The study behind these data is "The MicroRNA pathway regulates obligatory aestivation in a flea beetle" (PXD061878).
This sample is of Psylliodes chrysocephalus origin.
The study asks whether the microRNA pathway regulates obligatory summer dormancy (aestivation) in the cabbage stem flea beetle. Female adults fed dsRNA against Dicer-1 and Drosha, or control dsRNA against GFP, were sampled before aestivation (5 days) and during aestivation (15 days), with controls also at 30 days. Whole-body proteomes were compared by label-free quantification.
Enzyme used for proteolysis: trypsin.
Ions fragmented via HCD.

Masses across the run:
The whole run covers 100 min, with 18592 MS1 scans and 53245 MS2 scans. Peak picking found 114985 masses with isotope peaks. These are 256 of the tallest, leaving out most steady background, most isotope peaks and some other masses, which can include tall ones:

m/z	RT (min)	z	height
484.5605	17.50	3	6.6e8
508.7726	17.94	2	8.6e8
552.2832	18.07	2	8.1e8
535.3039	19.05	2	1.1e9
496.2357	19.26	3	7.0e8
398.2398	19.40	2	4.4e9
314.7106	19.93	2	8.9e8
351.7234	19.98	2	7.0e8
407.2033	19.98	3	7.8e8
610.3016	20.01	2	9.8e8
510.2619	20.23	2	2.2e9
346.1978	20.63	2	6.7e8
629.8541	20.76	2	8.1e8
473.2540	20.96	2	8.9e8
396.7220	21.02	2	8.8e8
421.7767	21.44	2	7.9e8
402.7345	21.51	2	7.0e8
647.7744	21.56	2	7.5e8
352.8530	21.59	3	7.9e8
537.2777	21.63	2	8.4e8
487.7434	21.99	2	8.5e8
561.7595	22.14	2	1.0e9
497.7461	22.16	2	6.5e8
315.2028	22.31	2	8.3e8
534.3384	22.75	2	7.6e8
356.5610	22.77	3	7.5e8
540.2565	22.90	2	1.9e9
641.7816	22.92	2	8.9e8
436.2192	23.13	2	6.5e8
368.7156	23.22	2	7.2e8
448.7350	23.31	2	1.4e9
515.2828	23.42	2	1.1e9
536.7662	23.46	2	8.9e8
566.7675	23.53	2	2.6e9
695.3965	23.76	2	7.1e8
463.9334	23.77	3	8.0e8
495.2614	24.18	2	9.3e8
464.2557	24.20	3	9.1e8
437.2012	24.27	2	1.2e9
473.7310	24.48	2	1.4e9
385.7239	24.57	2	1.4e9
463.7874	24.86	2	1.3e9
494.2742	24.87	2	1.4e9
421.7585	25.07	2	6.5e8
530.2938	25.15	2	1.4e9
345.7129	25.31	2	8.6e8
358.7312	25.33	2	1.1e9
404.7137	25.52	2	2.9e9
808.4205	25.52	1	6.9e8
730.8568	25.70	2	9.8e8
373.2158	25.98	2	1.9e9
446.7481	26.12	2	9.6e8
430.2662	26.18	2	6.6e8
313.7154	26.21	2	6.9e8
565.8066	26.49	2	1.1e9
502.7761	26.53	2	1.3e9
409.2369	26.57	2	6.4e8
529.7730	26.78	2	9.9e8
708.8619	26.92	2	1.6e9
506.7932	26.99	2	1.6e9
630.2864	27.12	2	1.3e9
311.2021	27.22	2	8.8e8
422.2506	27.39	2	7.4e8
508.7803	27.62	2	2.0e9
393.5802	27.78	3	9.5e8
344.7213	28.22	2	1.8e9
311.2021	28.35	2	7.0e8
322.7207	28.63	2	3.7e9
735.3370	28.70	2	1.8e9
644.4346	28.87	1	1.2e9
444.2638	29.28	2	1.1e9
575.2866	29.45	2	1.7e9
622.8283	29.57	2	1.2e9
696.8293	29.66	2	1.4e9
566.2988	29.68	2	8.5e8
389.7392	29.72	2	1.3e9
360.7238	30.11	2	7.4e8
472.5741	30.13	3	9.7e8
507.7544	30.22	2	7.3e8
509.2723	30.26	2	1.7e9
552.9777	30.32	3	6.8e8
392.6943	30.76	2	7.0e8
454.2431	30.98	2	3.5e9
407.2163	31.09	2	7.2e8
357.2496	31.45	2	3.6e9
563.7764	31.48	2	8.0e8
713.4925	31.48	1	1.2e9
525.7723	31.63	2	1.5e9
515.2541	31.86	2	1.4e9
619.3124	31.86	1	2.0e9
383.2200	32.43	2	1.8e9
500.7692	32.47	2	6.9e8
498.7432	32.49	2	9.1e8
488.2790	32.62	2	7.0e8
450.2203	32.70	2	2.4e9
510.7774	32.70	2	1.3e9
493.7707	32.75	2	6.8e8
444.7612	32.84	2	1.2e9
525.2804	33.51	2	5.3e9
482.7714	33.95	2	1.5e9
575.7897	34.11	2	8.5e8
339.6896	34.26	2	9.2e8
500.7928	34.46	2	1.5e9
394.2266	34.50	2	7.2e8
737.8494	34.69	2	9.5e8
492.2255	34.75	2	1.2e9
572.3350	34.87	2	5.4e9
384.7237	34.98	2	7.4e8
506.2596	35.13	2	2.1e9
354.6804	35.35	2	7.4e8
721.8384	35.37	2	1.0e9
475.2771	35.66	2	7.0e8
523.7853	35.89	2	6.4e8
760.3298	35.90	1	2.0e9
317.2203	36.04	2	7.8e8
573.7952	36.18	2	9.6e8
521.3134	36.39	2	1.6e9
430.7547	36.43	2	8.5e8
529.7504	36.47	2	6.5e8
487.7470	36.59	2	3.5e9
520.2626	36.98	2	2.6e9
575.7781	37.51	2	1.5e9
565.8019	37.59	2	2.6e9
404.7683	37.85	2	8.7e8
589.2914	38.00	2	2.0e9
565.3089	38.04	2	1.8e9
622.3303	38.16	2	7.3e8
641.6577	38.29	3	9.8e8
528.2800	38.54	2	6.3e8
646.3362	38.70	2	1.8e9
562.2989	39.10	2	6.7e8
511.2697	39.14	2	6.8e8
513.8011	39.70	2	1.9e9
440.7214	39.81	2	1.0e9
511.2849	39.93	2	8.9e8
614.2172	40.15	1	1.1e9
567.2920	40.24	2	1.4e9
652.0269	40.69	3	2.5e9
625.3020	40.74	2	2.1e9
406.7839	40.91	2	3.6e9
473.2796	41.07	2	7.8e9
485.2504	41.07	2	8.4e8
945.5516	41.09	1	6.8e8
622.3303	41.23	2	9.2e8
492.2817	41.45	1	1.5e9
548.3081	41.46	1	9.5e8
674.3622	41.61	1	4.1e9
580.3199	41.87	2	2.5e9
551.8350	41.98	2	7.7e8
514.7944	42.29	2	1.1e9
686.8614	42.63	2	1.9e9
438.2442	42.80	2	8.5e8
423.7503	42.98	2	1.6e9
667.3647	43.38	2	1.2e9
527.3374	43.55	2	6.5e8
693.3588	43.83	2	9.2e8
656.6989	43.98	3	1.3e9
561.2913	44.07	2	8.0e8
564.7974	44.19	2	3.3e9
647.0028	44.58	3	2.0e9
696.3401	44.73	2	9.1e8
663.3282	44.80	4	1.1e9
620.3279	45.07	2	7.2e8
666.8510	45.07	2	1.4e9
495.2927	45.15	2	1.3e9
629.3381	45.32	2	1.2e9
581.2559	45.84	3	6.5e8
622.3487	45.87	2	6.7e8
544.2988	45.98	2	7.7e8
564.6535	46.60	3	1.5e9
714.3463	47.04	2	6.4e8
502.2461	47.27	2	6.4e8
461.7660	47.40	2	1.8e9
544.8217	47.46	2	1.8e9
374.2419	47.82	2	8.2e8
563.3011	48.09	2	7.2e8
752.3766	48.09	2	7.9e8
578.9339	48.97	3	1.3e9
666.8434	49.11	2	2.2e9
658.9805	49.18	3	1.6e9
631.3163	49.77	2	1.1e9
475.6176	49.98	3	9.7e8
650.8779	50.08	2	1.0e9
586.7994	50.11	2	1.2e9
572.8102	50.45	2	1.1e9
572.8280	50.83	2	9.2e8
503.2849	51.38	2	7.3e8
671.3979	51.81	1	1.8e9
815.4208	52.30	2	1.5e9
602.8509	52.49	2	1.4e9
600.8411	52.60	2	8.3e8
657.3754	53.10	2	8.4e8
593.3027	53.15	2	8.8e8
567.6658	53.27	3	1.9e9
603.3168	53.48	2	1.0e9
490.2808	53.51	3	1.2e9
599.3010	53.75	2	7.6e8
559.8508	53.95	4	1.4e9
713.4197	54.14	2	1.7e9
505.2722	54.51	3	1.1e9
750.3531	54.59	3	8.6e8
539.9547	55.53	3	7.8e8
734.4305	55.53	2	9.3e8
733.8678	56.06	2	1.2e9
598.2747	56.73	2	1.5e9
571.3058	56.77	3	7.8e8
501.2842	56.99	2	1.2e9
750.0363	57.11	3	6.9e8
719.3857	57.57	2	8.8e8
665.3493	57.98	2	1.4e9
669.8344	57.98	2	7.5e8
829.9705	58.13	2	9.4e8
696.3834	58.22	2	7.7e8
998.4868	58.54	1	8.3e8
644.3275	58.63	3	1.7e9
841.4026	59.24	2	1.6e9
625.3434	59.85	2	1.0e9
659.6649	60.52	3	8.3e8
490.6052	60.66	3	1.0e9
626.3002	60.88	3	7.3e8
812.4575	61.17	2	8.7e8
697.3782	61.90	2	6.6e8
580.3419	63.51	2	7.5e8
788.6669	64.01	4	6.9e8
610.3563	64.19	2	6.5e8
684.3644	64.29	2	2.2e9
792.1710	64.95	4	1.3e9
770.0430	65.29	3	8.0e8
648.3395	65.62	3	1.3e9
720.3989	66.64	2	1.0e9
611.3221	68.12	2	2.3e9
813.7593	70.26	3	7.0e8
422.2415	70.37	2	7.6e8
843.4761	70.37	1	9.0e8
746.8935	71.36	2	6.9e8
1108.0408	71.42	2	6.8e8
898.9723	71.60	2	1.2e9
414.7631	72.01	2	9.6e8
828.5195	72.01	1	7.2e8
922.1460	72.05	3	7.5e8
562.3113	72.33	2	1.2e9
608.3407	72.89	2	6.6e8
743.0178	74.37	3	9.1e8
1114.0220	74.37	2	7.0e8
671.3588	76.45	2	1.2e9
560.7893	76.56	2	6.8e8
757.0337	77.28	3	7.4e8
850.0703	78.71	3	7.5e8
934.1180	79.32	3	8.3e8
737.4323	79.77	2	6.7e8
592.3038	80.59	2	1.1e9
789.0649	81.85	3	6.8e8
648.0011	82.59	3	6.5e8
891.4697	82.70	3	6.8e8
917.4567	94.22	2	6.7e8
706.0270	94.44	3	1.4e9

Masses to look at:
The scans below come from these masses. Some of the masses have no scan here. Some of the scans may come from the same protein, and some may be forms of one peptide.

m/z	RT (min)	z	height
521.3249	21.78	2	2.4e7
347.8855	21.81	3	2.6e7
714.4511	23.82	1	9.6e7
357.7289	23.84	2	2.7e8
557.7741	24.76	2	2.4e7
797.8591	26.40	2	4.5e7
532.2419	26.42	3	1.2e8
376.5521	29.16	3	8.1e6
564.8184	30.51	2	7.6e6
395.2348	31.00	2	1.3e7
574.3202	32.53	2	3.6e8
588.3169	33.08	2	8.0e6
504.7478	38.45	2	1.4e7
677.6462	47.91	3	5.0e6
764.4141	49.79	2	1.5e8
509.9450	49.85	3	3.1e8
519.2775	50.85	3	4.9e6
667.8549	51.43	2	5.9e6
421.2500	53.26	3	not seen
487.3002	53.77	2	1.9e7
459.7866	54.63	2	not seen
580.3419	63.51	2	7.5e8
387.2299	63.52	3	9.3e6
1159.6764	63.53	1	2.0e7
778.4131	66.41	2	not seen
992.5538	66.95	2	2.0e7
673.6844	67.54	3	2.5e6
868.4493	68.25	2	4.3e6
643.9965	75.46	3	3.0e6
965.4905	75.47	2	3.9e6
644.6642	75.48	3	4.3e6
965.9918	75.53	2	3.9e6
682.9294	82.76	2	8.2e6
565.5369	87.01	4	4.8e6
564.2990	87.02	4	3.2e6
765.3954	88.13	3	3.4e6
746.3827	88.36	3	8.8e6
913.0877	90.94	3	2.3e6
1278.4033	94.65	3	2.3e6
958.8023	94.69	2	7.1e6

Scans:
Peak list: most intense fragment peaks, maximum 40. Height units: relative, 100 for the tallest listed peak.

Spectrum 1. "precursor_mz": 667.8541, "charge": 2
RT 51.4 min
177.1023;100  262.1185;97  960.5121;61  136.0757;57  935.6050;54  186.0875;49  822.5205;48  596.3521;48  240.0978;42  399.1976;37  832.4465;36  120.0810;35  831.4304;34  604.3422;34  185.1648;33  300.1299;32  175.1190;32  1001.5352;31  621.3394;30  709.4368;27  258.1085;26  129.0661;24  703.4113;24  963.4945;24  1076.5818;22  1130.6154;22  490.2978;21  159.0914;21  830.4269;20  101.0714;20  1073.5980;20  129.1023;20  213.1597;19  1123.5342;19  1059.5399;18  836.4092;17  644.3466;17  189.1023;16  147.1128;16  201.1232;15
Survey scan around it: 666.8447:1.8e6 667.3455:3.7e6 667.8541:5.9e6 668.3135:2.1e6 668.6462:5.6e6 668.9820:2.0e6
Likeliest peptide: (cam)-FGLGAEVGISTAR 85%
Peak assignments:
177.10 a1
262.12 b2
960.51 y10
240.10 internal GAE-H2O
832.45 y8
120.08 imm(F)
604.34 y6
175.12 y1
258.11 internal GAE
703.41 y7
1130.62 y12
1073.60 y11

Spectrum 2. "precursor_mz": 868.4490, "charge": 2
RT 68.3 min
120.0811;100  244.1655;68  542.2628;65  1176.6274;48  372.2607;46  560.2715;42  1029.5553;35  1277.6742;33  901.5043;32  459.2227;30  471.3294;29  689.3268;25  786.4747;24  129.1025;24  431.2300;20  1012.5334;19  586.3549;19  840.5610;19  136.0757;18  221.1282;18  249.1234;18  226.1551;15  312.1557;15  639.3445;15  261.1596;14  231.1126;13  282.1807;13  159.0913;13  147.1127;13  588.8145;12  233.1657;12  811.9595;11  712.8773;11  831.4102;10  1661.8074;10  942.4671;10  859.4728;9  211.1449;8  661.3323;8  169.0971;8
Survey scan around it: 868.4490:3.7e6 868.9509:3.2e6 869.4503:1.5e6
Likeliest peptide: (pyro)-QSLFTFQDSIDVKPK 99%
Peak assignments:
120.08 imm(F)
244.17 y2
542.26 b5-H2O
1176.63 y10
372.26 y3
560.27 b5
1029.56 y9
1277.67 y11
901.50 y8
459.22 b4
471.33 y4
689.33 b6-H2O
786.47 y7
129.10 y1-H2O
431.23 a4
1012.53 y9-NH3
586.35 y5
221.13 internal FT-CO
249.12 internal FT
226.16 y2-H2O
312.16 b3
639.34 y11(2+)
261.16 internal LF
231.11 internal FT-H2O
147.11 y1
588.81 y10(2+)
233.17 internal LF-CO
712.88 y12(2+)

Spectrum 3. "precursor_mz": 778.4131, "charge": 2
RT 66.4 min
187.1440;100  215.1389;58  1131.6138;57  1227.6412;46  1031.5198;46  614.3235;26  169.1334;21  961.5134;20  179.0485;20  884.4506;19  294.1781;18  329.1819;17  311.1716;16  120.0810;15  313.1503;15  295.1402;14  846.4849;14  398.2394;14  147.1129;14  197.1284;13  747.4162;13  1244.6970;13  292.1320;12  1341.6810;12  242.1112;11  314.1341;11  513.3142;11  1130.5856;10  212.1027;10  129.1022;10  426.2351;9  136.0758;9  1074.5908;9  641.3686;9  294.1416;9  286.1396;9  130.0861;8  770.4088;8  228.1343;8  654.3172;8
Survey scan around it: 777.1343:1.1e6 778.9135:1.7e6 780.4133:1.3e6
Likeliest peptide: TLNPVFNETFVFK 99%
Peak assignments:
187.14 a2
215.14 b2
1227.64 y10
1031.52 y8
614.32 y10(2+)
884.45 y7
294.18 y2
329.18 b3
311.17 b3-H2O
120.08 imm(F)
398.24 a4
147.11 y1
197.13 b2-H2O
1341.68 y11
1130.59 y9
212.10 internal NP
129.10 y1-H2O
426.24 b4
641.37 y5
130.09 y1-NH3
770.41 y6
228.13 internal LN
Further peaks fit a co-eluting peptide: GPSAIGLDVSFPGALR (2+, m/z 778.93): b3 242.11, b4 313.15, y5 513.31, y7 747.42, y8 846.48, y9 961.51, y10 1074.59, y11 1131.61, y12 1244.70

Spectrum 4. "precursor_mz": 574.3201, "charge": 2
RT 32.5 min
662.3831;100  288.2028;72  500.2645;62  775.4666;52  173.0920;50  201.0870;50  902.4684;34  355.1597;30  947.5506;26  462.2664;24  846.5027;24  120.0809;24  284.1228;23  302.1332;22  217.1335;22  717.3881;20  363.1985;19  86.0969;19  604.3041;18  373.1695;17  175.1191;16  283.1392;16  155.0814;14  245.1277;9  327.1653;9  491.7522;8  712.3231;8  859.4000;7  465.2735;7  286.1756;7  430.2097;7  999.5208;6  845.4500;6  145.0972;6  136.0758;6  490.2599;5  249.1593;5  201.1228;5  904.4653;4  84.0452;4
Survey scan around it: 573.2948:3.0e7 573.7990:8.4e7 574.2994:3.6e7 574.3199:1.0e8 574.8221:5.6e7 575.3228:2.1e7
Likeliest peptide: AETAISLVSTR 99%
Peak assignments:
662.38 y6
775.47 y7
173.09 a2
201.09 b2
355.16 b4-H2O
947.55 y9
462.27 y4
846.50 y8
284.12 b3-H2O
302.13 b3
363.20 y3
86.10 imm(L/I)
373.17 b4
175.12 y1
465.27 y9-H2O(2+)
286.18 internal TAI
201.12 internal IS
84.05 imm(E-H2O)
Further peaks fit a co-eluting peptide: FPGQLNSDLR (2+, m/z 573.80): b2 245.13, y2 288.20, b4 430.21, y4 490.26, y5 604.30, y6 717.39, y7 845.45, y8 902.47, y9 999.52

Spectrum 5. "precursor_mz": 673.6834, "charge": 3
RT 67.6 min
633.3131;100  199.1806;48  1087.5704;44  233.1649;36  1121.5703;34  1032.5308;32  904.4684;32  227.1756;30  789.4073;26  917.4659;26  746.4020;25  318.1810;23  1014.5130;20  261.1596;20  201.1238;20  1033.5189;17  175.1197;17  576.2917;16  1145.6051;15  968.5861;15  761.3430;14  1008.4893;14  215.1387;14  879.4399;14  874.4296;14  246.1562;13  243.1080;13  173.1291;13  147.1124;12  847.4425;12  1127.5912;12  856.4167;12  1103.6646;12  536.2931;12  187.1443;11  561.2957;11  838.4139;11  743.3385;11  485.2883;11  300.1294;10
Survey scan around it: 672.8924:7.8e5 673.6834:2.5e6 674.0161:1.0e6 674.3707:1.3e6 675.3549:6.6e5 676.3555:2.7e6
Likeliest peptide: ISTADC(cam)LILGAGTLGC(cam)AVAR 99%
Peak assignments:
633.31 y6
199.18 internal LI-CO
1032.53 y11
904.47 y9
227.18 internal LI
746.40 y7
1014.51 y11-H2O
201.12 b2
175.12 y1
576.29 y5
1145.61 y12
761.34 b7
215.14 internal TL
874.43 b8
246.16 y2
173.13 a2
847.44 y8
1127.59 y12-H2O
856.42 b8-H2O
187.14 internal TL-CO
743.34 b7-H2O

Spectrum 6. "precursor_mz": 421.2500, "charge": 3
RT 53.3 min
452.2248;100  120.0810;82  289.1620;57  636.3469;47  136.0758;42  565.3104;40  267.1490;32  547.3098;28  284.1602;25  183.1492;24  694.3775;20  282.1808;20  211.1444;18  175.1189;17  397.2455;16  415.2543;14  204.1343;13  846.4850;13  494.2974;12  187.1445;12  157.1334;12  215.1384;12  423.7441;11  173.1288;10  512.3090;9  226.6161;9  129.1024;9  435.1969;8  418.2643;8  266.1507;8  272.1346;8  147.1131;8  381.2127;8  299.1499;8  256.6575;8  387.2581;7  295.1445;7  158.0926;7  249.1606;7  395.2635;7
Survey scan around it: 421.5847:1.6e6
Likeliest peptide: none found
A peptide near this m/z would explain some peaks: ITSIPIALYGGR (3+, m/z 420.92): y1 175.12, b2 215.14, y3 289.16, b4 415.25, y4 452.22, b5 512.31, y5 565.31, y6 636.35, y8 846.49

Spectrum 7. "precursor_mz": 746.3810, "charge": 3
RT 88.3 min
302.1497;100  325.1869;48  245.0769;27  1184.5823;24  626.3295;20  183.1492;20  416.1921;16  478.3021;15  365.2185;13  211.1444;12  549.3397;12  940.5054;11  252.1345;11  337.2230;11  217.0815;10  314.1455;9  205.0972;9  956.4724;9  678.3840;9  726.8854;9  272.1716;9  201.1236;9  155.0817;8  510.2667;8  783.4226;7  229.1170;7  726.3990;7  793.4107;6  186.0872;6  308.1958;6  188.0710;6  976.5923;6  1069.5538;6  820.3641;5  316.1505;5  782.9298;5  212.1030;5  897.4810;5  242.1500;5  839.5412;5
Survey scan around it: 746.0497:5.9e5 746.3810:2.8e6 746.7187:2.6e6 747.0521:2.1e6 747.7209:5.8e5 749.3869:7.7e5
Likeliest peptide: DEISDLLSMEQHIDLIIPR 90%
Peak assignments:
245.08 b2
940.51 y16(2+)
217.08 a2
272.17 y2
976.59 y8
782.93 y13(2+)
839.54 y7

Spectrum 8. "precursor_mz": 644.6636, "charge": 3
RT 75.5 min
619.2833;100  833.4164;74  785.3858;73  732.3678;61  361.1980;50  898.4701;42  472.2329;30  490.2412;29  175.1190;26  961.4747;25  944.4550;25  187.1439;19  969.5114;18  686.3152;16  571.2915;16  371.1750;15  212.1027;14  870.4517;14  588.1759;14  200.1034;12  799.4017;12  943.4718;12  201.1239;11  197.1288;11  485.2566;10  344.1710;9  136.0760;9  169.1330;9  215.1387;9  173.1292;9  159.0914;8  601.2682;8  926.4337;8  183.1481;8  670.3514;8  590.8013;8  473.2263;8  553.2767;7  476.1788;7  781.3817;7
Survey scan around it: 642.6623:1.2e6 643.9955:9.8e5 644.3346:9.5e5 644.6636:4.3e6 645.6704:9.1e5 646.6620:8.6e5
Likeliest peptide: VPLC(cam)TVDLAQTIEEWR picked at isotope +2 98%
Peak assignments:
619.28 y4
833.42 y6
785.39 b7
732.37 y5
361.20 y2
898.47 b8
472.23 y3-H2O
490.24 y3
175.12 y1
961.47 y7
944.46 y7-NH3
187.14 internal TI-CO
969.51 b9
686.32 internal PLC(cam)TVD
571.29 b5
371.18 internal PLC(cam)
200.10 internal AQ
943.47 y7-H2O
201.12 internal TV
197.13 b2
344.17 y2-NH3
169.13 a2
215.14 internal TI
173.13 internal TV-CO
159.09 imm(W)
601.27 y4-H2O
473.23 internal TIEE
553.28 b5-H2O
476.18 internal C(cam)TVD

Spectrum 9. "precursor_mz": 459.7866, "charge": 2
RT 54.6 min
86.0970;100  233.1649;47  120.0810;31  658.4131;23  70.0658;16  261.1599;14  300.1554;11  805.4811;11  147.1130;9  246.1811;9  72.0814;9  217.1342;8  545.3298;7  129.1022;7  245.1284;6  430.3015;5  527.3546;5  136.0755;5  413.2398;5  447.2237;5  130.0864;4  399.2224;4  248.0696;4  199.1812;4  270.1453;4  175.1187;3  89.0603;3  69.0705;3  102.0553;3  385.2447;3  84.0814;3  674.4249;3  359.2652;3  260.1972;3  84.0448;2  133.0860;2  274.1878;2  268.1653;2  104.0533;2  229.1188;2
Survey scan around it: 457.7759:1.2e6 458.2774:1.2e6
Likeliest peptide: IFLDAIVK 99%
Peak assignments:
86.10 imm(L/I)
233.16 a2
120.08 imm(F)
658.41 y6
261.16 b2
300.16 internal LDA
805.48 y7
147.11 y1
246.18 y2
72.08 imm(V)
545.33 y5
129.10 y1-H2O
430.30 y4
413.24 internal LDAI
447.22 internal FLDA
130.09 y1-NH3
399.22 internal DAIV
84.08 imm(K-NH3)
359.27 y3
229.12 internal LD

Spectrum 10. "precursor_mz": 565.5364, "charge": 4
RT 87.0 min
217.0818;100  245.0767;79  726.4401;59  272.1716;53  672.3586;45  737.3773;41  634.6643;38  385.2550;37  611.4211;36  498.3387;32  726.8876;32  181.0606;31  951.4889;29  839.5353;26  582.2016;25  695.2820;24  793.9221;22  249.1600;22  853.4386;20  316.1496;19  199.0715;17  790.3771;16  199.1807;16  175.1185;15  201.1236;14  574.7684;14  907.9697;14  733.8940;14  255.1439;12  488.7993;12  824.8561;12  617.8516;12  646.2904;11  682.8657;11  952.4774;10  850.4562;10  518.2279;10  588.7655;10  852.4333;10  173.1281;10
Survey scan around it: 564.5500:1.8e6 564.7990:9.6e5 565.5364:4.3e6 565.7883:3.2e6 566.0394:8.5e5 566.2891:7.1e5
Against scan 7, this peptide measures about 22.00 Da heavier. Recurring here: that scan's b2, y2 and y7. Moved by the same mass, divided by the ion's charge: scan 7's y13(2+) to 793.92, y16(2+) to 951.49.
Likeliest peptide: DEISDLLSMEQHIDLIIPR with a sodium ion in place of a proton (+21.982 Da) (unlocalised) 90%
Peak assignments:
217.08 a2
245.08 b2
726.44 y6
272.17 y2
672.36 y17(3+)
737.38 y12(2+)
634.66 y16(3+)
385.26 y3
611.42 y5
498.34 y4
951.49 y16(2+)
839.54 y7
793.92 y13(2+)
316.15 internal ISD
175.12 y1
201.12 internal IS
907.97 y15(2+)
255.14 y2-NH3
488.80 y8(2+)
824.86 b14(2+)
850.46 y14(2+)
173.13 internal IS-CO

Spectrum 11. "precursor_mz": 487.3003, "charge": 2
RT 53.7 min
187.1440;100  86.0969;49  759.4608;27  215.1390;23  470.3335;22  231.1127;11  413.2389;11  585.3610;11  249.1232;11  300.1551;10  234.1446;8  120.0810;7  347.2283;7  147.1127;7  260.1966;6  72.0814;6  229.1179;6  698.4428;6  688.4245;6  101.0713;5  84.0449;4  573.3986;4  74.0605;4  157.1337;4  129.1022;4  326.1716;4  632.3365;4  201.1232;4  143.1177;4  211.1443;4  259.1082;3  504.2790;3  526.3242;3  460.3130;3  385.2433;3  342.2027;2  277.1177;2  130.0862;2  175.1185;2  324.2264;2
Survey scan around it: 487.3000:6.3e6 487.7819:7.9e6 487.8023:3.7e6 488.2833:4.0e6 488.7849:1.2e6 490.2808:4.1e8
Likeliest peptide: TLADLLISK 99%
Peak assignments:
187.14 a2
86.10 imm(L/I)
759.46 y7
215.14 b2
413.24 internal LADL
300.16 internal LAD
234.14 y2
347.23 y3
147.11 y1
229.12 internal DL
688.42 y6
573.40 y5
74.06 a1
129.10 y1-H2O
201.12 internal IS
460.31 y4
342.20 internal DLL
130.09 y1-NH3

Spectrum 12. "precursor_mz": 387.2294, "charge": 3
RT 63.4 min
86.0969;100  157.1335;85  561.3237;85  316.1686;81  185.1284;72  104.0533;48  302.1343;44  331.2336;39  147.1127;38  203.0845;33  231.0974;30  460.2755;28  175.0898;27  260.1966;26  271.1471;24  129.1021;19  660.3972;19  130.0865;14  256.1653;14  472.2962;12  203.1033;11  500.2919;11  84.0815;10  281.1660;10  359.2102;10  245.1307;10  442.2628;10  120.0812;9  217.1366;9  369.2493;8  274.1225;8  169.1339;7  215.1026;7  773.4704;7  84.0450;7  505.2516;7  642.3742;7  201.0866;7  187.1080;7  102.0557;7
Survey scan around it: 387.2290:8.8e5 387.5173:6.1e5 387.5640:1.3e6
Likeliest peptide: ALMALVTEALK 99%
Peak assignments:
86.10 imm(L/I)
157.13 a2
561.32 y5
316.17 b3
185.13 b2
104.05 imm(M)
302.13 internal TEA
331.23 y3
147.11 y1
203.08 internal MA
231.10 internal TE
460.28 y4
175.09 internal MA-CO
260.20 y2
129.10 y1-H2O
660.40 y6
130.09 y1-NH3
472.30 a5
203.10 internal TE-CO
500.29 b5
84.08 imm(K-NH3)
281.17 y5(2+)
245.13 internal LM
442.26 y4-H2O
217.14 internal LM-CO
773.47 y7
84.05 imm(E-H2O)
201.09 internal EA
102.06 imm(E)

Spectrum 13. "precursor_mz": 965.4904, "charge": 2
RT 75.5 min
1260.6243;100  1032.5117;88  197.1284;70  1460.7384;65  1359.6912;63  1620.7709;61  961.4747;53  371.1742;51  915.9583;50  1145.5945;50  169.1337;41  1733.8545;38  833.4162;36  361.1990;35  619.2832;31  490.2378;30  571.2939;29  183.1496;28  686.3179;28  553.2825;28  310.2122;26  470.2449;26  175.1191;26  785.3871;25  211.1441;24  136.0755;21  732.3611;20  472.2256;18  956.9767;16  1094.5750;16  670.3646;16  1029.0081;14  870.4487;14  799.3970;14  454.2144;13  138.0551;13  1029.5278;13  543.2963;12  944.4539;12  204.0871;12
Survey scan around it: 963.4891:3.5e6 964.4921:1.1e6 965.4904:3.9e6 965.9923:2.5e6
Likeliest peptide: VPLC(cam)TVDLAQTIEEWR 99%
Peak assignments:
1260.62 y10
1032.51 y8
197.13 b2
1460.74 y12
1359.69 y11
1620.77 y13
961.47 y7
371.17 internal PLC(cam)
915.96 y15(2+)
1145.59 y9
169.13 a2
1733.85 y14
833.42 y6
361.20 y2
619.28 y4
490.24 y3
571.29 b5
183.15 internal PL-CO
686.32 internal PLC(cam)TVD
553.28 b5-H2O
310.21 b3
470.24 b4
175.12 y1
785.39 b7
211.14 internal PL
732.36 y5
472.23 y3-H2O
956.98 precursor-NH3(2+)
670.36 b6
543.30 a5
944.45 y7-NH3

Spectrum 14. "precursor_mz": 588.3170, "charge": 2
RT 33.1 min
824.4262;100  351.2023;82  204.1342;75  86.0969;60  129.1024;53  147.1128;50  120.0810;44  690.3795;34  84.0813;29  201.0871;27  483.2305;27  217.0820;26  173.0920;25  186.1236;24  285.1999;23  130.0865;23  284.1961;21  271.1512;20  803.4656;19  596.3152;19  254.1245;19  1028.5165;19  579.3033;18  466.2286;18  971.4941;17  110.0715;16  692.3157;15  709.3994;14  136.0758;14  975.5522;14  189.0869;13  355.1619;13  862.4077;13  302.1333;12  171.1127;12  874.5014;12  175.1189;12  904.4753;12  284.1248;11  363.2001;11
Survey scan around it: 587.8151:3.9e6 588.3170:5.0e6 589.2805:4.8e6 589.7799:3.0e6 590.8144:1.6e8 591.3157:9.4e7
Against scan 4, this peptide measures about 27.99 Da heavier. Recurring here: scan 4's b2, b3, y1 and y3. Moved by the same mass: scan 4's y6 to 690.38, y7 to 803.47, y8 to 874.50, y9 to 975.55.
Likeliest peptide: AETAIS(fo)LVSTR 85%
Peak assignments:
86.10 imm(L/I)
690.38 y6
201.09 b2
173.09 a2
803.47 y7
975.55 y9
355.16 b4-H2O
302.13 b3
874.50 y8
175.12 y1
284.12 b3-H2O
363.20 y3

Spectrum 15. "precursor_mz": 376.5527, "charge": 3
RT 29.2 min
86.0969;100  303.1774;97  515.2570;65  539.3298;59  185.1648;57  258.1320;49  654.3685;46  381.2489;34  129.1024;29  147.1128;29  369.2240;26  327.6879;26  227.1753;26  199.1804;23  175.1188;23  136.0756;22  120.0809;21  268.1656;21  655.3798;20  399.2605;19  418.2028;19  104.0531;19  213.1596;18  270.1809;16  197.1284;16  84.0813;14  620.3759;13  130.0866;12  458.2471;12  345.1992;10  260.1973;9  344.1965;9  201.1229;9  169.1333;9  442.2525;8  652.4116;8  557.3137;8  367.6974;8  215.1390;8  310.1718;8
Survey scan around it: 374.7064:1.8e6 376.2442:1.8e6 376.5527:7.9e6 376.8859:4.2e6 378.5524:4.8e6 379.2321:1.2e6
Likeliest peptide: ILATITPDQR 99%
Peak assignments:
86.10 imm(L/I)
303.18 y2
515.26 y4
258.13 y4(2+)
381.25 b4-H2O
227.18 b2
199.18 a2
175.12 y1
399.26 b4
418.20 y3
197.13 internal TI-H2O
215.14 internal TI

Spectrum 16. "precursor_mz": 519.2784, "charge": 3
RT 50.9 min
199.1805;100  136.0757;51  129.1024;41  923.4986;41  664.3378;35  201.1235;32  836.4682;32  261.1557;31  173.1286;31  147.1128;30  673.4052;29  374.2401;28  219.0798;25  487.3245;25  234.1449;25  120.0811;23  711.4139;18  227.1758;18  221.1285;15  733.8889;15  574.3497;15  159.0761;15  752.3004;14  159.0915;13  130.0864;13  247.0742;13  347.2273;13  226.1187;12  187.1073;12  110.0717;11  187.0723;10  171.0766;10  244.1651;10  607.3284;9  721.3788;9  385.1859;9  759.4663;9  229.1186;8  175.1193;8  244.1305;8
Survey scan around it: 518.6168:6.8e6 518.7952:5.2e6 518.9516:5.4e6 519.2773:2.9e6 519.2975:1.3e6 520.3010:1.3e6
Likeliest peptide: (fo)-ASC(cam)VHTLADLLISK 15%; or AS(fo)C(cam)VHTLADLLISK 15%; or ASC(cam)VHT(fo)LADLLISK 5%
Peak assignments for the leading candidate:
129.10 y1-H2O
147.11 y1
234.14 y2
159.08 a2
130.09 y1-NH3
347.23 y3
110.07 imm(H)
187.07 b2
759.47 y7

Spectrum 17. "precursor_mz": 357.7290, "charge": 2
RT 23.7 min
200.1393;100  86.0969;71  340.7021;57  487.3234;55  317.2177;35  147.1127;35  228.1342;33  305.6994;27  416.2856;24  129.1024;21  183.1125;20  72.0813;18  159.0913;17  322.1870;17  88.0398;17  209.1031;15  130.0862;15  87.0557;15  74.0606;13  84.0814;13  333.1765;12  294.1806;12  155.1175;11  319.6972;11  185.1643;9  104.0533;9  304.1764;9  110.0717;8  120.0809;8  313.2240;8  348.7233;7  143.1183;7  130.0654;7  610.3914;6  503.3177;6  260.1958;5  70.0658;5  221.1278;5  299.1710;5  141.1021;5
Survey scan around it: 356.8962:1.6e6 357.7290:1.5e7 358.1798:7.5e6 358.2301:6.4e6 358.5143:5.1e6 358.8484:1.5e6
Likeliest peptide: NLAVGLK 99%
Peak assignments:
200.14 a2
86.10 imm(L/I)
487.32 y5
317.22 y3
147.11 y1
228.13 b2
416.29 y4
129.10 y1-H2O
72.08 imm(V)
130.09 y1-NH3
87.06 a1
84.08 imm(K-NH3)
348.72 precursor-H2O(2+)
260.20 y2
299.17 b3

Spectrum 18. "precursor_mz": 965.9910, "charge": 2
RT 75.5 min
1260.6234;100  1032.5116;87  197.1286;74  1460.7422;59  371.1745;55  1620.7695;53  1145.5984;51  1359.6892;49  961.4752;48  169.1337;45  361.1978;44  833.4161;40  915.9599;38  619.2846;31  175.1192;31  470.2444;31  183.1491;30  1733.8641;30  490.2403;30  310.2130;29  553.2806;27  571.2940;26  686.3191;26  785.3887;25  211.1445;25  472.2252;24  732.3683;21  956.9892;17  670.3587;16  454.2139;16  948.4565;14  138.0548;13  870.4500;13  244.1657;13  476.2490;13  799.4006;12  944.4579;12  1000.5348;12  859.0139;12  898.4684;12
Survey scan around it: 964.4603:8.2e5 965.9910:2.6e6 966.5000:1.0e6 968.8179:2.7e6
Likeliest peptide: VPLC(cam)TVDLAQTIEEWR picked at isotope +1 99%
Peak assignments:
1260.62 y10
1032.51 y8
197.13 b2
1460.74 y12
371.17 internal PLC(cam)
1620.77 y13
1145.60 y9
1359.69 y11
961.48 y7
169.13 a2
361.20 y2
833.42 y6
915.96 y15(2+)
619.28 y4
175.12 y1
470.24 b4
183.15 internal PL-CO
1733.86 y14
490.24 y3
310.21 b3
553.28 b5-H2O
571.29 b5
686.32 internal PLC(cam)TVD
785.39 b7
211.14 internal PL
472.23 internal PLC(cam)T
732.37 y5
670.36 b6
944.46 y7-NH3
898.47 b8

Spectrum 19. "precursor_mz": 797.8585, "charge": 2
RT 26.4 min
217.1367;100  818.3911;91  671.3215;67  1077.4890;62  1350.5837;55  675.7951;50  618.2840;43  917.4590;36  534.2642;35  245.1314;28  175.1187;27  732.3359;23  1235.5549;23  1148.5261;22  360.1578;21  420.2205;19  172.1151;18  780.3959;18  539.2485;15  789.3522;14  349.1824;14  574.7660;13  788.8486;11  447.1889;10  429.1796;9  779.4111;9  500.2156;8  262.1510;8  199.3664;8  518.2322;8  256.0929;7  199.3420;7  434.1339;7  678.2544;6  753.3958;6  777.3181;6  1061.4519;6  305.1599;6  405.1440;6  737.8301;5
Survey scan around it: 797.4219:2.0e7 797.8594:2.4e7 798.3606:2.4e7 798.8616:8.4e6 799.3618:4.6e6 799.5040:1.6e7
Likeliest peptide: MIDSAC(cam)VFHNASSR 99%
Peak assignments:
217.14 a2
818.39 y7
671.32 y6
1077.49 y9
1350.58 y12
675.80 y12(2+)
618.28 y11(2+)
917.46 y8
534.26 y5
245.13 b2
175.12 y1
732.34 y13(2+)
1235.55 y11
1148.53 y10
360.16 b3
420.22 y4
539.25 y9(2+)
789.35 precursor-NH3(2+)
349.18 y3
574.77 y10(2+)
788.85 precursor-H2O(2+)
447.19 b4
429.18 b4-H2O
500.22 b5-H2O
262.15 y2
518.23 b5
434.13 internal DSAC(cam)
678.25 b6
777.32 b7
1061.45 b9

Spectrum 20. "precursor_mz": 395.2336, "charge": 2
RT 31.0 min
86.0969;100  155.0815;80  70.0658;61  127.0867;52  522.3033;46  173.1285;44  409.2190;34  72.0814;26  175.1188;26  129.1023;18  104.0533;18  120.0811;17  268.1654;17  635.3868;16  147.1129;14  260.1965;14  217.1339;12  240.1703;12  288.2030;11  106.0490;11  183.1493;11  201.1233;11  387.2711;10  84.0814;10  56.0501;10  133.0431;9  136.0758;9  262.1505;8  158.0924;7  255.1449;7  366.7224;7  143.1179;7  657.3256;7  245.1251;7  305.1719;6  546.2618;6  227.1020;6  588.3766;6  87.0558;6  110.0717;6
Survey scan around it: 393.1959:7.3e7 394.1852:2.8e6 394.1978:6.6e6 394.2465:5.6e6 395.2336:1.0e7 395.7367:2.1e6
Likeliest peptide: GPILFSR 98%
Peak assignments:
86.10 imm(L/I)
155.08 b2
70.07 imm(P)
127.09 a2
522.30 y4
409.22 y3
175.12 y1
120.08 imm(F)
268.17 b3
635.39 y5
240.17 a3
262.15 y2
158.09 y1-NH3
366.72 y6(2+)
245.13 y2-NH3

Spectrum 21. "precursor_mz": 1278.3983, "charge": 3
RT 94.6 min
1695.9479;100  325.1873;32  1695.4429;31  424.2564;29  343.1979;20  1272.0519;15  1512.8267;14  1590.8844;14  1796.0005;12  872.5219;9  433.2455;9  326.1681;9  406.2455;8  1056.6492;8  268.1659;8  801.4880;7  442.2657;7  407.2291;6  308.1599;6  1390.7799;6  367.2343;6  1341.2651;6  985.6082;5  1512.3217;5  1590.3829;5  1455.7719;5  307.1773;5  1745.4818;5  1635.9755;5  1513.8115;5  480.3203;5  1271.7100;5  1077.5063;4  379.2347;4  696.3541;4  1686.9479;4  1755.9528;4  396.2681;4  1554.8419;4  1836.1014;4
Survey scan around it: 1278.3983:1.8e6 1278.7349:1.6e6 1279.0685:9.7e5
Likeliest peptide: QITVPIGVLMVIFESRPDSLPQ(deam)VAALAIASGNGLLLK picked at isotope +1 85%
Peak assignments:
1695.95 y33(2+)
325.19 b3-H2O
424.26 b4-H2O
343.20 b3
1272.05 precursor-H2O(3+)
1512.83 y29(2+)
1590.88 y31(2+)
1796.00 y35(2+)
872.52 y9
326.17 b3-NH3
1056.65 y11
268.17 internal PIG
801.49 y8
442.27 b4
1390.78 y27(2+)
367.23 internal VPIG
1341.27 y26(2+)
985.61 y10
1745.48 y34(2+)
480.32 internal PIGVL
1686.95 y33-H2O(2+)

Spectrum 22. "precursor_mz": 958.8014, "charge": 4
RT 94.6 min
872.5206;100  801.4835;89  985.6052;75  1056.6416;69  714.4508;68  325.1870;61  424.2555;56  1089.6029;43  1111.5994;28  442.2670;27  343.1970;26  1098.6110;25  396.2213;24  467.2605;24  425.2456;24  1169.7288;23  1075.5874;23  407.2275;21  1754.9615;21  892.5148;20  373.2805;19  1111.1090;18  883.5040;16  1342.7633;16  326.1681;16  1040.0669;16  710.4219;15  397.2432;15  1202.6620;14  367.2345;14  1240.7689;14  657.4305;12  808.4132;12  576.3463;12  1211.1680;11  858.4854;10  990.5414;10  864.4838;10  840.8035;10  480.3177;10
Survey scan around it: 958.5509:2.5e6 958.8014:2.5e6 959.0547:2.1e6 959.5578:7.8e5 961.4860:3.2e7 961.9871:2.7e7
Likeliest peptide: QITVPIGVLMVIFESRPDSLPQVAALAIASGNGLLLK picked at isotope +1 90%
Peak assignments:
872.52 y9
801.48 y8
985.61 y10
1056.64 y11
714.45 y7
325.19 b3-H2O
424.26 b4-H2O
1089.60 b20-H2O(2+)
442.27 b4
343.20 b3
1098.61 b20(2+)
396.22 internal PQVA
467.26 internal PQVAA
1169.73 y12
892.51 b16(2+)
373.28 y3
883.50 b16-H2O(2+)
326.17 b3-NH3
1202.66 b22-NH3(2+)
367.23 internal VPIG
1240.77 y13
657.43 y6
1211.17 b22(2+)
480.32 internal PIGVL

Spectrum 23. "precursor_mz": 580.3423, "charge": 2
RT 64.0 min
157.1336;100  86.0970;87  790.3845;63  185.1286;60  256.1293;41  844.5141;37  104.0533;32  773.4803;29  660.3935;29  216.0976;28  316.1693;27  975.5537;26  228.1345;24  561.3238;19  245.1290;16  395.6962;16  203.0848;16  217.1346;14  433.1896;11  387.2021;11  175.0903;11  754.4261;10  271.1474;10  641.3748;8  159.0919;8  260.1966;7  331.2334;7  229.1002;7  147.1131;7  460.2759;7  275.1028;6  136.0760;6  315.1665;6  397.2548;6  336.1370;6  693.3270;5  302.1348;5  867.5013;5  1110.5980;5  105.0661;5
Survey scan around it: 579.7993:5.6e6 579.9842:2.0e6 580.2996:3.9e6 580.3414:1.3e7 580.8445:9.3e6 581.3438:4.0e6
The same neutral mass as scan 12, at another charge. The peaks in common include scan 12's b3, y1, y2, y3, y4, y5, y6 and y7.
Likeliest peptide: ALMALVTEALK 99%
Peak assignments:
157.13 a2
86.10 imm(L/I)
185.13 b2
844.51 y8
104.05 imm(M)
773.48 y7
660.39 y6
316.17 b3
975.55 y9
561.32 y5
203.08 internal MA
387.20 b4
175.09 internal MA-CO
260.20 y2
331.23 y3
147.11 y1
460.28 y4
302.13 internal TEA

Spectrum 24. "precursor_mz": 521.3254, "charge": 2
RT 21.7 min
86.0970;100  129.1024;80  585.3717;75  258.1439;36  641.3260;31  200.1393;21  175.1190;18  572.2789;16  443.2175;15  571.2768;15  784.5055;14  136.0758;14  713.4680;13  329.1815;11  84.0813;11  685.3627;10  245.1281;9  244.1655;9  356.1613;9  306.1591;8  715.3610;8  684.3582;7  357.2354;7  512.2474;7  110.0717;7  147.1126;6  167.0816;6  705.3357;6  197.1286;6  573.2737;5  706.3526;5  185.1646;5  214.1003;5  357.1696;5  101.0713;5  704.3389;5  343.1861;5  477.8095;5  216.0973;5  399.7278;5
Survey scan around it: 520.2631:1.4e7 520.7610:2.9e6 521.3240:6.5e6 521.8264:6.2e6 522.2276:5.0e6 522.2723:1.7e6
Likeliest peptide: SGLAKPLLSR 99%
Peak assignments:
86.10 imm(L/I)
585.37 y5
258.14 b3
200.14 internal AK
175.12 y1
784.51 y7
713.47 y6
329.18 b4
84.08 imm(K-NH3)
245.13 y2-NH3
357.24 y6(2+)
477.81 y9(2+)

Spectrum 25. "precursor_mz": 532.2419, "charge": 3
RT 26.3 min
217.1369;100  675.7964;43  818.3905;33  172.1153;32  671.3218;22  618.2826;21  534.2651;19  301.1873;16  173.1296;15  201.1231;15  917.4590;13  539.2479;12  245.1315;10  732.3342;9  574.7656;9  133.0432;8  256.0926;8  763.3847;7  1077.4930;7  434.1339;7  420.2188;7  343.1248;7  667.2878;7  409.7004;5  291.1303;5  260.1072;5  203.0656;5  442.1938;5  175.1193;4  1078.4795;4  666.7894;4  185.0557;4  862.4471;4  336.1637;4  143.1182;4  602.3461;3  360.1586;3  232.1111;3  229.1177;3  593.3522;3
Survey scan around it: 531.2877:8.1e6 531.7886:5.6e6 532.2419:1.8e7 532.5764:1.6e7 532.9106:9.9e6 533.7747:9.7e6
Same neutral mass as scan 19, in a different charge state and at about the same time. Shared peaks include scan 19's y7, y8, y9, y9(2+), y10(2+), y11(2+), y12(2+) and y13(2+).
Likeliest peptide: MIDSAC(cam)VFHNASSR 99%
Peak assignments:
217.14 a2
675.80 y12(2+)
818.39 y7
671.32 y6
618.28 y11(2+)
534.27 y5
201.12 internal ID-CO
917.46 y8
539.25 y9(2+)
245.13 b2
732.33 y13(2+)
574.77 y10(2+)
133.04 imm(C(cam))
1077.49 y9
434.13 internal DSAC(cam)
420.22 y4
667.29 b12(2+)
409.70 y7(2+)
260.11 internal C(cam)V
203.07 internal DS
175.12 y1
666.79 y12-H2O(2+)
185.06 internal DS-H2O
336.16 y6(2+)
360.16 b3
232.11 internal C(cam)V-CO
229.12 internal ID

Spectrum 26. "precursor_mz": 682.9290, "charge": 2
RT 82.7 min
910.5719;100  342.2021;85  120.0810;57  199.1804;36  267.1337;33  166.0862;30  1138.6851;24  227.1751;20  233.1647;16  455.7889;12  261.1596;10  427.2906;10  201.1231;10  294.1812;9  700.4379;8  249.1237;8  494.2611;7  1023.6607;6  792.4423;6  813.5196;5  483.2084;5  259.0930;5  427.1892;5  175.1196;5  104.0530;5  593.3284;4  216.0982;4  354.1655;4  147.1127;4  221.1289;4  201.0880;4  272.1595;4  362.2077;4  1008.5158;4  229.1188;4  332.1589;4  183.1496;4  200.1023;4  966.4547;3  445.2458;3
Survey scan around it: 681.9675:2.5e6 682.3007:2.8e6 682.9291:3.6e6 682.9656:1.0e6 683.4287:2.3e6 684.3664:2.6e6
Likeliest peptide: LIDIPLGELLLR 99%
Peak assignments:
910.57 y8
342.20 b3
199.18 a2
1138.69 y10
227.18 b2
455.79 y8(2+)
201.12 internal ID-CO
700.44 y6
1023.66 y9
813.52 y7
175.12 y1
229.12 internal ID

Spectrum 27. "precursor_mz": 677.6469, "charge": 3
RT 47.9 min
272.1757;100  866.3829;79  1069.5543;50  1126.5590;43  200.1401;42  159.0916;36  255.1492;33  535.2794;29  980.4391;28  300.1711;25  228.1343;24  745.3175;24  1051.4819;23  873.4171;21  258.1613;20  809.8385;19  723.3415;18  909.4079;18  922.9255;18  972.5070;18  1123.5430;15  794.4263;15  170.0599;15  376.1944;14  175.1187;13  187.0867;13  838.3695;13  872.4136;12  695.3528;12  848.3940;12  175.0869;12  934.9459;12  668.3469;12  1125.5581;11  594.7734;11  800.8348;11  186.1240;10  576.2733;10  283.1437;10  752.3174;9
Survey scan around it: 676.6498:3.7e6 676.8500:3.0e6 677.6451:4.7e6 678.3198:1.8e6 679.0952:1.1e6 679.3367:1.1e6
Likeliest peptide: WILEGEDHAAADFAEGGSR 99%
Peak assignments:
272.18 a2
866.38 y17(2+)
159.09 imm(W)
980.44 b8
300.17 b2
745.32 y15(2+)
1051.48 b9
809.84 y16(2+)
723.34 y7
909.41 y9
922.93 y18(2+)
376.19 y4
175.12 y1
838.37 y8
594.77 y12(2+)
800.83 y16-H2O(2+)
576.27 y6

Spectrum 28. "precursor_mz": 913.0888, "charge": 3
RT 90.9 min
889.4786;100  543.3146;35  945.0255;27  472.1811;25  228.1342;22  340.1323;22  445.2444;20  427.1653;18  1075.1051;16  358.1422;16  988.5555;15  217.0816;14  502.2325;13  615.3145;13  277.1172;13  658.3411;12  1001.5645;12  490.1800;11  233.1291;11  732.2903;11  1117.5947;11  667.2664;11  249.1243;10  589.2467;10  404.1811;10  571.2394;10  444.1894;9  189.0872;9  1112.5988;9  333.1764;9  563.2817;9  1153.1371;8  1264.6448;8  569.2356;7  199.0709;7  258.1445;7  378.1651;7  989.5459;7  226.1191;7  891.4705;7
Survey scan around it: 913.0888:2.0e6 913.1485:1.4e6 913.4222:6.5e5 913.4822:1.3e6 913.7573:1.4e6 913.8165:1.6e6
Likeliest peptide: C(pyrocam)TLNPYYNESFTFEVPFEQIQK 40%
Peak assignments:
889.48 y7
472.18 b4
228.13 internal LN
340.13 b3-H2O
445.24 y7(2+)
358.14 b3
988.56 y8
217.08 internal ES
615.31 internal PFEQI
277.12 internal FE
732.29 b6
1117.59 y9
667.27 internal PYYNE
249.12 internal FT
444.19 a4
189.09 internal ES-CO
1264.64 y10
569.24 b5
199.07 internal ES-H2O
258.14 y2-NH3
378.17 internal TFE

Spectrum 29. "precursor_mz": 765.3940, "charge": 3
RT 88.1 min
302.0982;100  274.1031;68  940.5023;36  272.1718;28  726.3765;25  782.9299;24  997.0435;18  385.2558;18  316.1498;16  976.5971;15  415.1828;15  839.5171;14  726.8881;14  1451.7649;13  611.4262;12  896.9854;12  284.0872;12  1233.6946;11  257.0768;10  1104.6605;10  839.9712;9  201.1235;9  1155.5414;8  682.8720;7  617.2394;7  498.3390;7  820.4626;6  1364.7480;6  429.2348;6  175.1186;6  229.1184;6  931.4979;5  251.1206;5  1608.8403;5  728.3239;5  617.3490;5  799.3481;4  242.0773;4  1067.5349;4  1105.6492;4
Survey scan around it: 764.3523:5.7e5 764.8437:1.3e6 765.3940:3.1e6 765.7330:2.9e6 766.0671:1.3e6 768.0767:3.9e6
Against scan 7, this peptide measures about 57.04 Da heavier. The peaks in common include that scan's y2, y8, y13(2+) and y16(2+).
Likeliest peptide: (cam)-DEISDLLSMEQHIDLIIPR 70%
Peak assignments:
302.10 b2
274.10 a2
940.50 y16(2+)
272.17 y2
782.93 y13(2+)
997.04 y17(2+)
385.26 y3
316.15 internal ISD
976.60 y8
415.18 b3
1451.76 y12
611.43 y5
896.99 y15(2+)
284.09 b2-H2O
1233.69 y10
1104.66 y9
201.12 internal IS
682.87 y11(2+)
617.24 b5
498.34 y4
1364.75 y11
429.23 internal ISDL
175.12 y1
229.12 internal DL
931.50 y16-H2O(2+)
728.32 b12(2+)
617.35 y10(2+)

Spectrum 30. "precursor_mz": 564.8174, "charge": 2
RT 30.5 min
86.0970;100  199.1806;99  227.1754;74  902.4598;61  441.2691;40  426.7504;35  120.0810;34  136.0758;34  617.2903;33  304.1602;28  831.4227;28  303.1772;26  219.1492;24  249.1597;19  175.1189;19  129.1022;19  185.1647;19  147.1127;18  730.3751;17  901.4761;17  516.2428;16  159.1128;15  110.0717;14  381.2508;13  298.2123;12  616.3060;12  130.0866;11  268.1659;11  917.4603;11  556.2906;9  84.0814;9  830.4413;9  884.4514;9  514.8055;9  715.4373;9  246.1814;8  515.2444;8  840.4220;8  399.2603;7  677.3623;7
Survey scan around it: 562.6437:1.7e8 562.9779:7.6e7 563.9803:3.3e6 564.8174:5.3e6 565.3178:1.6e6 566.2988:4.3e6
Relative to scan 15, this peptide measures about 0.98 Da heavier. Recurring here: scan 15's b2, b4 and y1. Moved by the same mass: that scan's y2 to 304.16, y4 to 516.24.
Likeliest peptide: ILATITPDQ(deam)R 95%
Peak assignments:
86.10 imm(L/I)
199.18 a2
227.18 b2
902.46 y8
617.29 y5
304.16 y2
831.42 y7
175.12 y1
730.38 y6
516.24 y4
381.25 b4-H2O
298.21 b3
884.45 y8-H2O
399.26 b4

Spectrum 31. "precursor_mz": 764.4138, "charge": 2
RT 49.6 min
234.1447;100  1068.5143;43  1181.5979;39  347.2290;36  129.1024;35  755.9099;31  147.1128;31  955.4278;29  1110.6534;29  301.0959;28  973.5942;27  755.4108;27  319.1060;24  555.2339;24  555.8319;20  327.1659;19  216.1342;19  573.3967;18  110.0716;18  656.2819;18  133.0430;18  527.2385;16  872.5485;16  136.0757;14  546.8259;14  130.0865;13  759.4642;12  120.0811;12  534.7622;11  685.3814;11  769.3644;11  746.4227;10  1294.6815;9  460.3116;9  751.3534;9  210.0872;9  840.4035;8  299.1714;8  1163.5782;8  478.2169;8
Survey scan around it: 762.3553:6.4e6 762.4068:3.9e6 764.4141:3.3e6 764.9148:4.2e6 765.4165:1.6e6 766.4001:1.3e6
Relative to scan 11, the neutral mass is about 554.23 Da heavier. Recurring here: scan 11's y1, y2, y3, y4, y5 and y7. Moved by the same mass: scan 11's b2 to 769.36 (b7 here).
Likeliest peptide: ASC(cam)VHTLADLLISK 99%
Peak assignments:
234.14 y2
1068.51 b10
1181.60 b11
347.23 y3
129.10 y1-H2O
755.91 precursor-H2O(2+)+i
147.11 y1
955.43 b9
1110.65 y10
301.10 b3-H2O
973.59 y9
755.41 precursor-H2O(2+)
319.11 b3
555.23 b5
555.83 y10(2+)
216.13 y2-H2O
573.40 y5
110.07 imm(H)
656.28 b6
133.04 imm(C(cam))
527.24 a5
872.55 y8
546.83 y10-H2O(2+)
130.09 y1-NH3
759.46 y7
534.76 b10(2+)
685.38 y12(2+)
769.36 b7
1294.68 b12
460.31 y4
751.35 b7-H2O
840.40 b8
1163.58 b11-H2O
478.22 b9(2+)

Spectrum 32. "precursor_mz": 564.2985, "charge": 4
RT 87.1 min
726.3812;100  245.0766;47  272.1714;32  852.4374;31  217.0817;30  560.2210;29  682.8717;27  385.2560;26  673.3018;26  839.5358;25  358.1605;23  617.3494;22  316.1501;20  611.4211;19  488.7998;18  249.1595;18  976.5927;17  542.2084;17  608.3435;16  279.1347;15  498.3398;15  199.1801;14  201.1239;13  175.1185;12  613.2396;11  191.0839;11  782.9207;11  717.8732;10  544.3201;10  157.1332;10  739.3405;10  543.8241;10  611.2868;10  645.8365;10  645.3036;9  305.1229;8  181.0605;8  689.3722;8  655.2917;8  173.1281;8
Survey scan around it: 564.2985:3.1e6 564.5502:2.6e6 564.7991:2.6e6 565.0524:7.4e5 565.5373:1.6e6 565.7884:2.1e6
Likeliest peptide: DEISDLLSM(ox)EQHIDLIIPR picked at isotope +1 90%
Peak assignments:
245.08 b2
272.17 y2
217.08 a2
560.22 b5
385.26 y3
673.30 b6
839.54 y7
358.16 b3
617.35 y10(2+)
316.15 internal ISD
611.42 y5
488.80 y8(2+)
976.59 y8
542.21 b5-H2O
608.34 y10-H2O(2+)
498.34 y4
201.12 internal IS
175.12 y1
544.32 y9-NH3(2+)
543.82 y9-H2O(2+)
645.30 a6
655.29 b6-H2O
173.13 internal IS-CO

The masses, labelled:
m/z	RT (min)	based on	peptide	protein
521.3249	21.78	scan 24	SGLAKPLLSR	Uncharacterized protein (A0A9P0CKB1)
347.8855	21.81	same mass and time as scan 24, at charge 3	SGLAKPLLSR	Uncharacterized protein (A0A9P0CKB1)
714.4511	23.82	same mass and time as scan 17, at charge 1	NLAVGLK	Uncharacterized protein (A0A9P0CKB1)
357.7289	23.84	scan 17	NLAVGLK	Uncharacterized protein (A0A9P0CKB1)
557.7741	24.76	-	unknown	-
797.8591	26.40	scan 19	MIDSAC(cam)VFHNASSR	Uncharacterized protein (A0A9P0CKB1)
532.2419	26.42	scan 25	MIDSAC(cam)VFHNASSR	Uncharacterized protein (A0A9P0CKB1)
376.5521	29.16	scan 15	ILATITPDQR	Uncharacterized protein (A0A9P0CKB1)
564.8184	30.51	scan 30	ILATITPDQ(deam)R	Uncharacterized protein (A0A9P0CKB1)
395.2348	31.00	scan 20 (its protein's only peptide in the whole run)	GPILFSR	Uncharacterized protein (A0A9P0CPZ3) (rests on one peptide)
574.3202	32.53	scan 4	AETAISLVSTR	Uncharacterized protein (A0A9P0CKB1)
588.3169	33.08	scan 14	AETAIS(fo)LVSTR	Uncharacterized protein (A0A9P0CKB1)
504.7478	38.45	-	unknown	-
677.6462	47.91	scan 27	WILEGEDHAAADFAEGGSR	Uncharacterized protein (A0A9P0CKB1)
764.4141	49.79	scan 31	ASC(cam)VHTLADLLISK	Uncharacterized protein (A0A9P0CKB1)
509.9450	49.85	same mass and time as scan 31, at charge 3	ASC(cam)VHTLADLLISK	Uncharacterized protein (A0A9P0CKB1)
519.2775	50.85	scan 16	(fo)-ASC(cam)VHTLADLLISK (only a guess)	Uncharacterized protein (A0A9P0CKB1), if the peptide is right
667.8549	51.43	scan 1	(cam)-FGLGAEVGISTAR	Uncharacterized protein (A0A9P0CKB1)
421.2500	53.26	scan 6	unknown	-
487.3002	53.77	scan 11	TLADLLISK	Uncharacterized protein (A0A9P0CKB1)
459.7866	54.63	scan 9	IFLDAIVK	Firefly luciferase (A0A9P0CWL5)
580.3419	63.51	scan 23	ALMALVTEALK	Uncharacterized protein (A0A9P0CKB1)
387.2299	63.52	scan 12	ALMALVTEALK	Uncharacterized protein (A0A9P0CKB1)
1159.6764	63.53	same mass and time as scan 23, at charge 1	ALMALVTEALK	Uncharacterized protein (A0A9P0CKB1)
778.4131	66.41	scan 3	TLNPVFNETFVFK	C2 domain-containing protein (A0A9P0GGX5)
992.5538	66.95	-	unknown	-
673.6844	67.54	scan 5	ISTADC(cam)LILGAGTLGC(cam)AVAR	THIF-type NAD/FAD binding fold domain-containing protein (A0A9P0G8M7)
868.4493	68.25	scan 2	(pyro)-QSLFTFQDSIDVKPK	THIF-type NAD/FAD binding fold domain-containing protein (A0A9P0G8M7)
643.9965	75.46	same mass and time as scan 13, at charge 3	VPLC(cam)TVDLAQTIEEWR	C2 domain-containing protein (A0A9P0GGX5)
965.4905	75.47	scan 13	VPLC(cam)TVDLAQTIEEWR	C2 domain-containing protein (A0A9P0GGX5)
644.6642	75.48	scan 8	VPLC(cam)TVDLAQTIEEWR picked at isotope +2	C2 domain-containing protein (A0A9P0GGX5)
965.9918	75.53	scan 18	VPLC(cam)TVDLAQTIEEWR picked at isotope +1	C2 domain-containing protein (A0A9P0GGX5)
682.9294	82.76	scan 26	LIDIPLGELLLR	Firefly luciferase (A0A9P0CWL5)
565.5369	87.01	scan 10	DEISDLLSMEQHIDLIIPR plus a sodium ion in place of a proton (+21.982 Da), site not determined	Uncharacterized protein (A0A9P0CKB1)
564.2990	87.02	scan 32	DEISDLLSM(ox)EQHIDLIIPR picked at isotope +1	Uncharacterized protein (A0A9P0CKB1)
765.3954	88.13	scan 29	(cam)-DEISDLLSMEQHIDLIIPR (uncertain)	Uncharacterized protein (A0A9P0CKB1), if the peptide is right
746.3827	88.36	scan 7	DEISDLLSMEQHIDLIIPR	Uncharacterized protein (A0A9P0CKB1)
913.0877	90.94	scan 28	C(pyrocam)TLNPYYNESFTFEVPFEQIQK (only a guess)	C2 domain-containing protein (A0A9P0GGX5), if the peptide is right
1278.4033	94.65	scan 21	QITVPIGVLMVIFESRPDSLPQ(deam)VAALAIASGNGLLLK picked at isotope +1	Uncharacterized protein (A0A9P0CKB1)
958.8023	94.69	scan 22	QITVPIGVLMVIFESRPDSLPQVAALAIASGNGLLLK picked at isotope +1	Uncharacterized protein (A0A9P0CKB1)

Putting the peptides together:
- Scans 1, 4, 7, 10, 11, 12, 14, 15, 17, 19, 21, 22, 23, 24, 25, 27, 30, 31 and 32: 12 peptides of Uncharacterized protein (PSYICH_LOCUS665, A0A9P0CKB1). These scans cover residues 368-391, 409-418, 428-434, 461-497, 508-518, 522-551, 584-597, 604-616 and 633-651 of its 661 residues. Scans 16 and 29 may belong here too.
- Scans 2 and 5: 2 peptides of THIF-type NAD/FAD binding fold domain-containing protein (PSYICH_LOCUS1916, A0A9P0G8M7). These scans cover residues 26-45 and 71-85 of its 383 residues.
- Scans 3, 8, 13 and 18: 2 peptides of C2 domain-containing protein (PSYICH_LOCUS9147, A0A9P0GGX5). These scans cover residues 252-264 and 297-312 of its 470 residues. Scan 28 may belong here too.
- Scans 9 and 26: 2 peptides of Firefly luciferase (PSYICH_LOCUS8292, A0A9P0CWL5). These scans cover residues 18-29 and 272-279 of its 545 residues.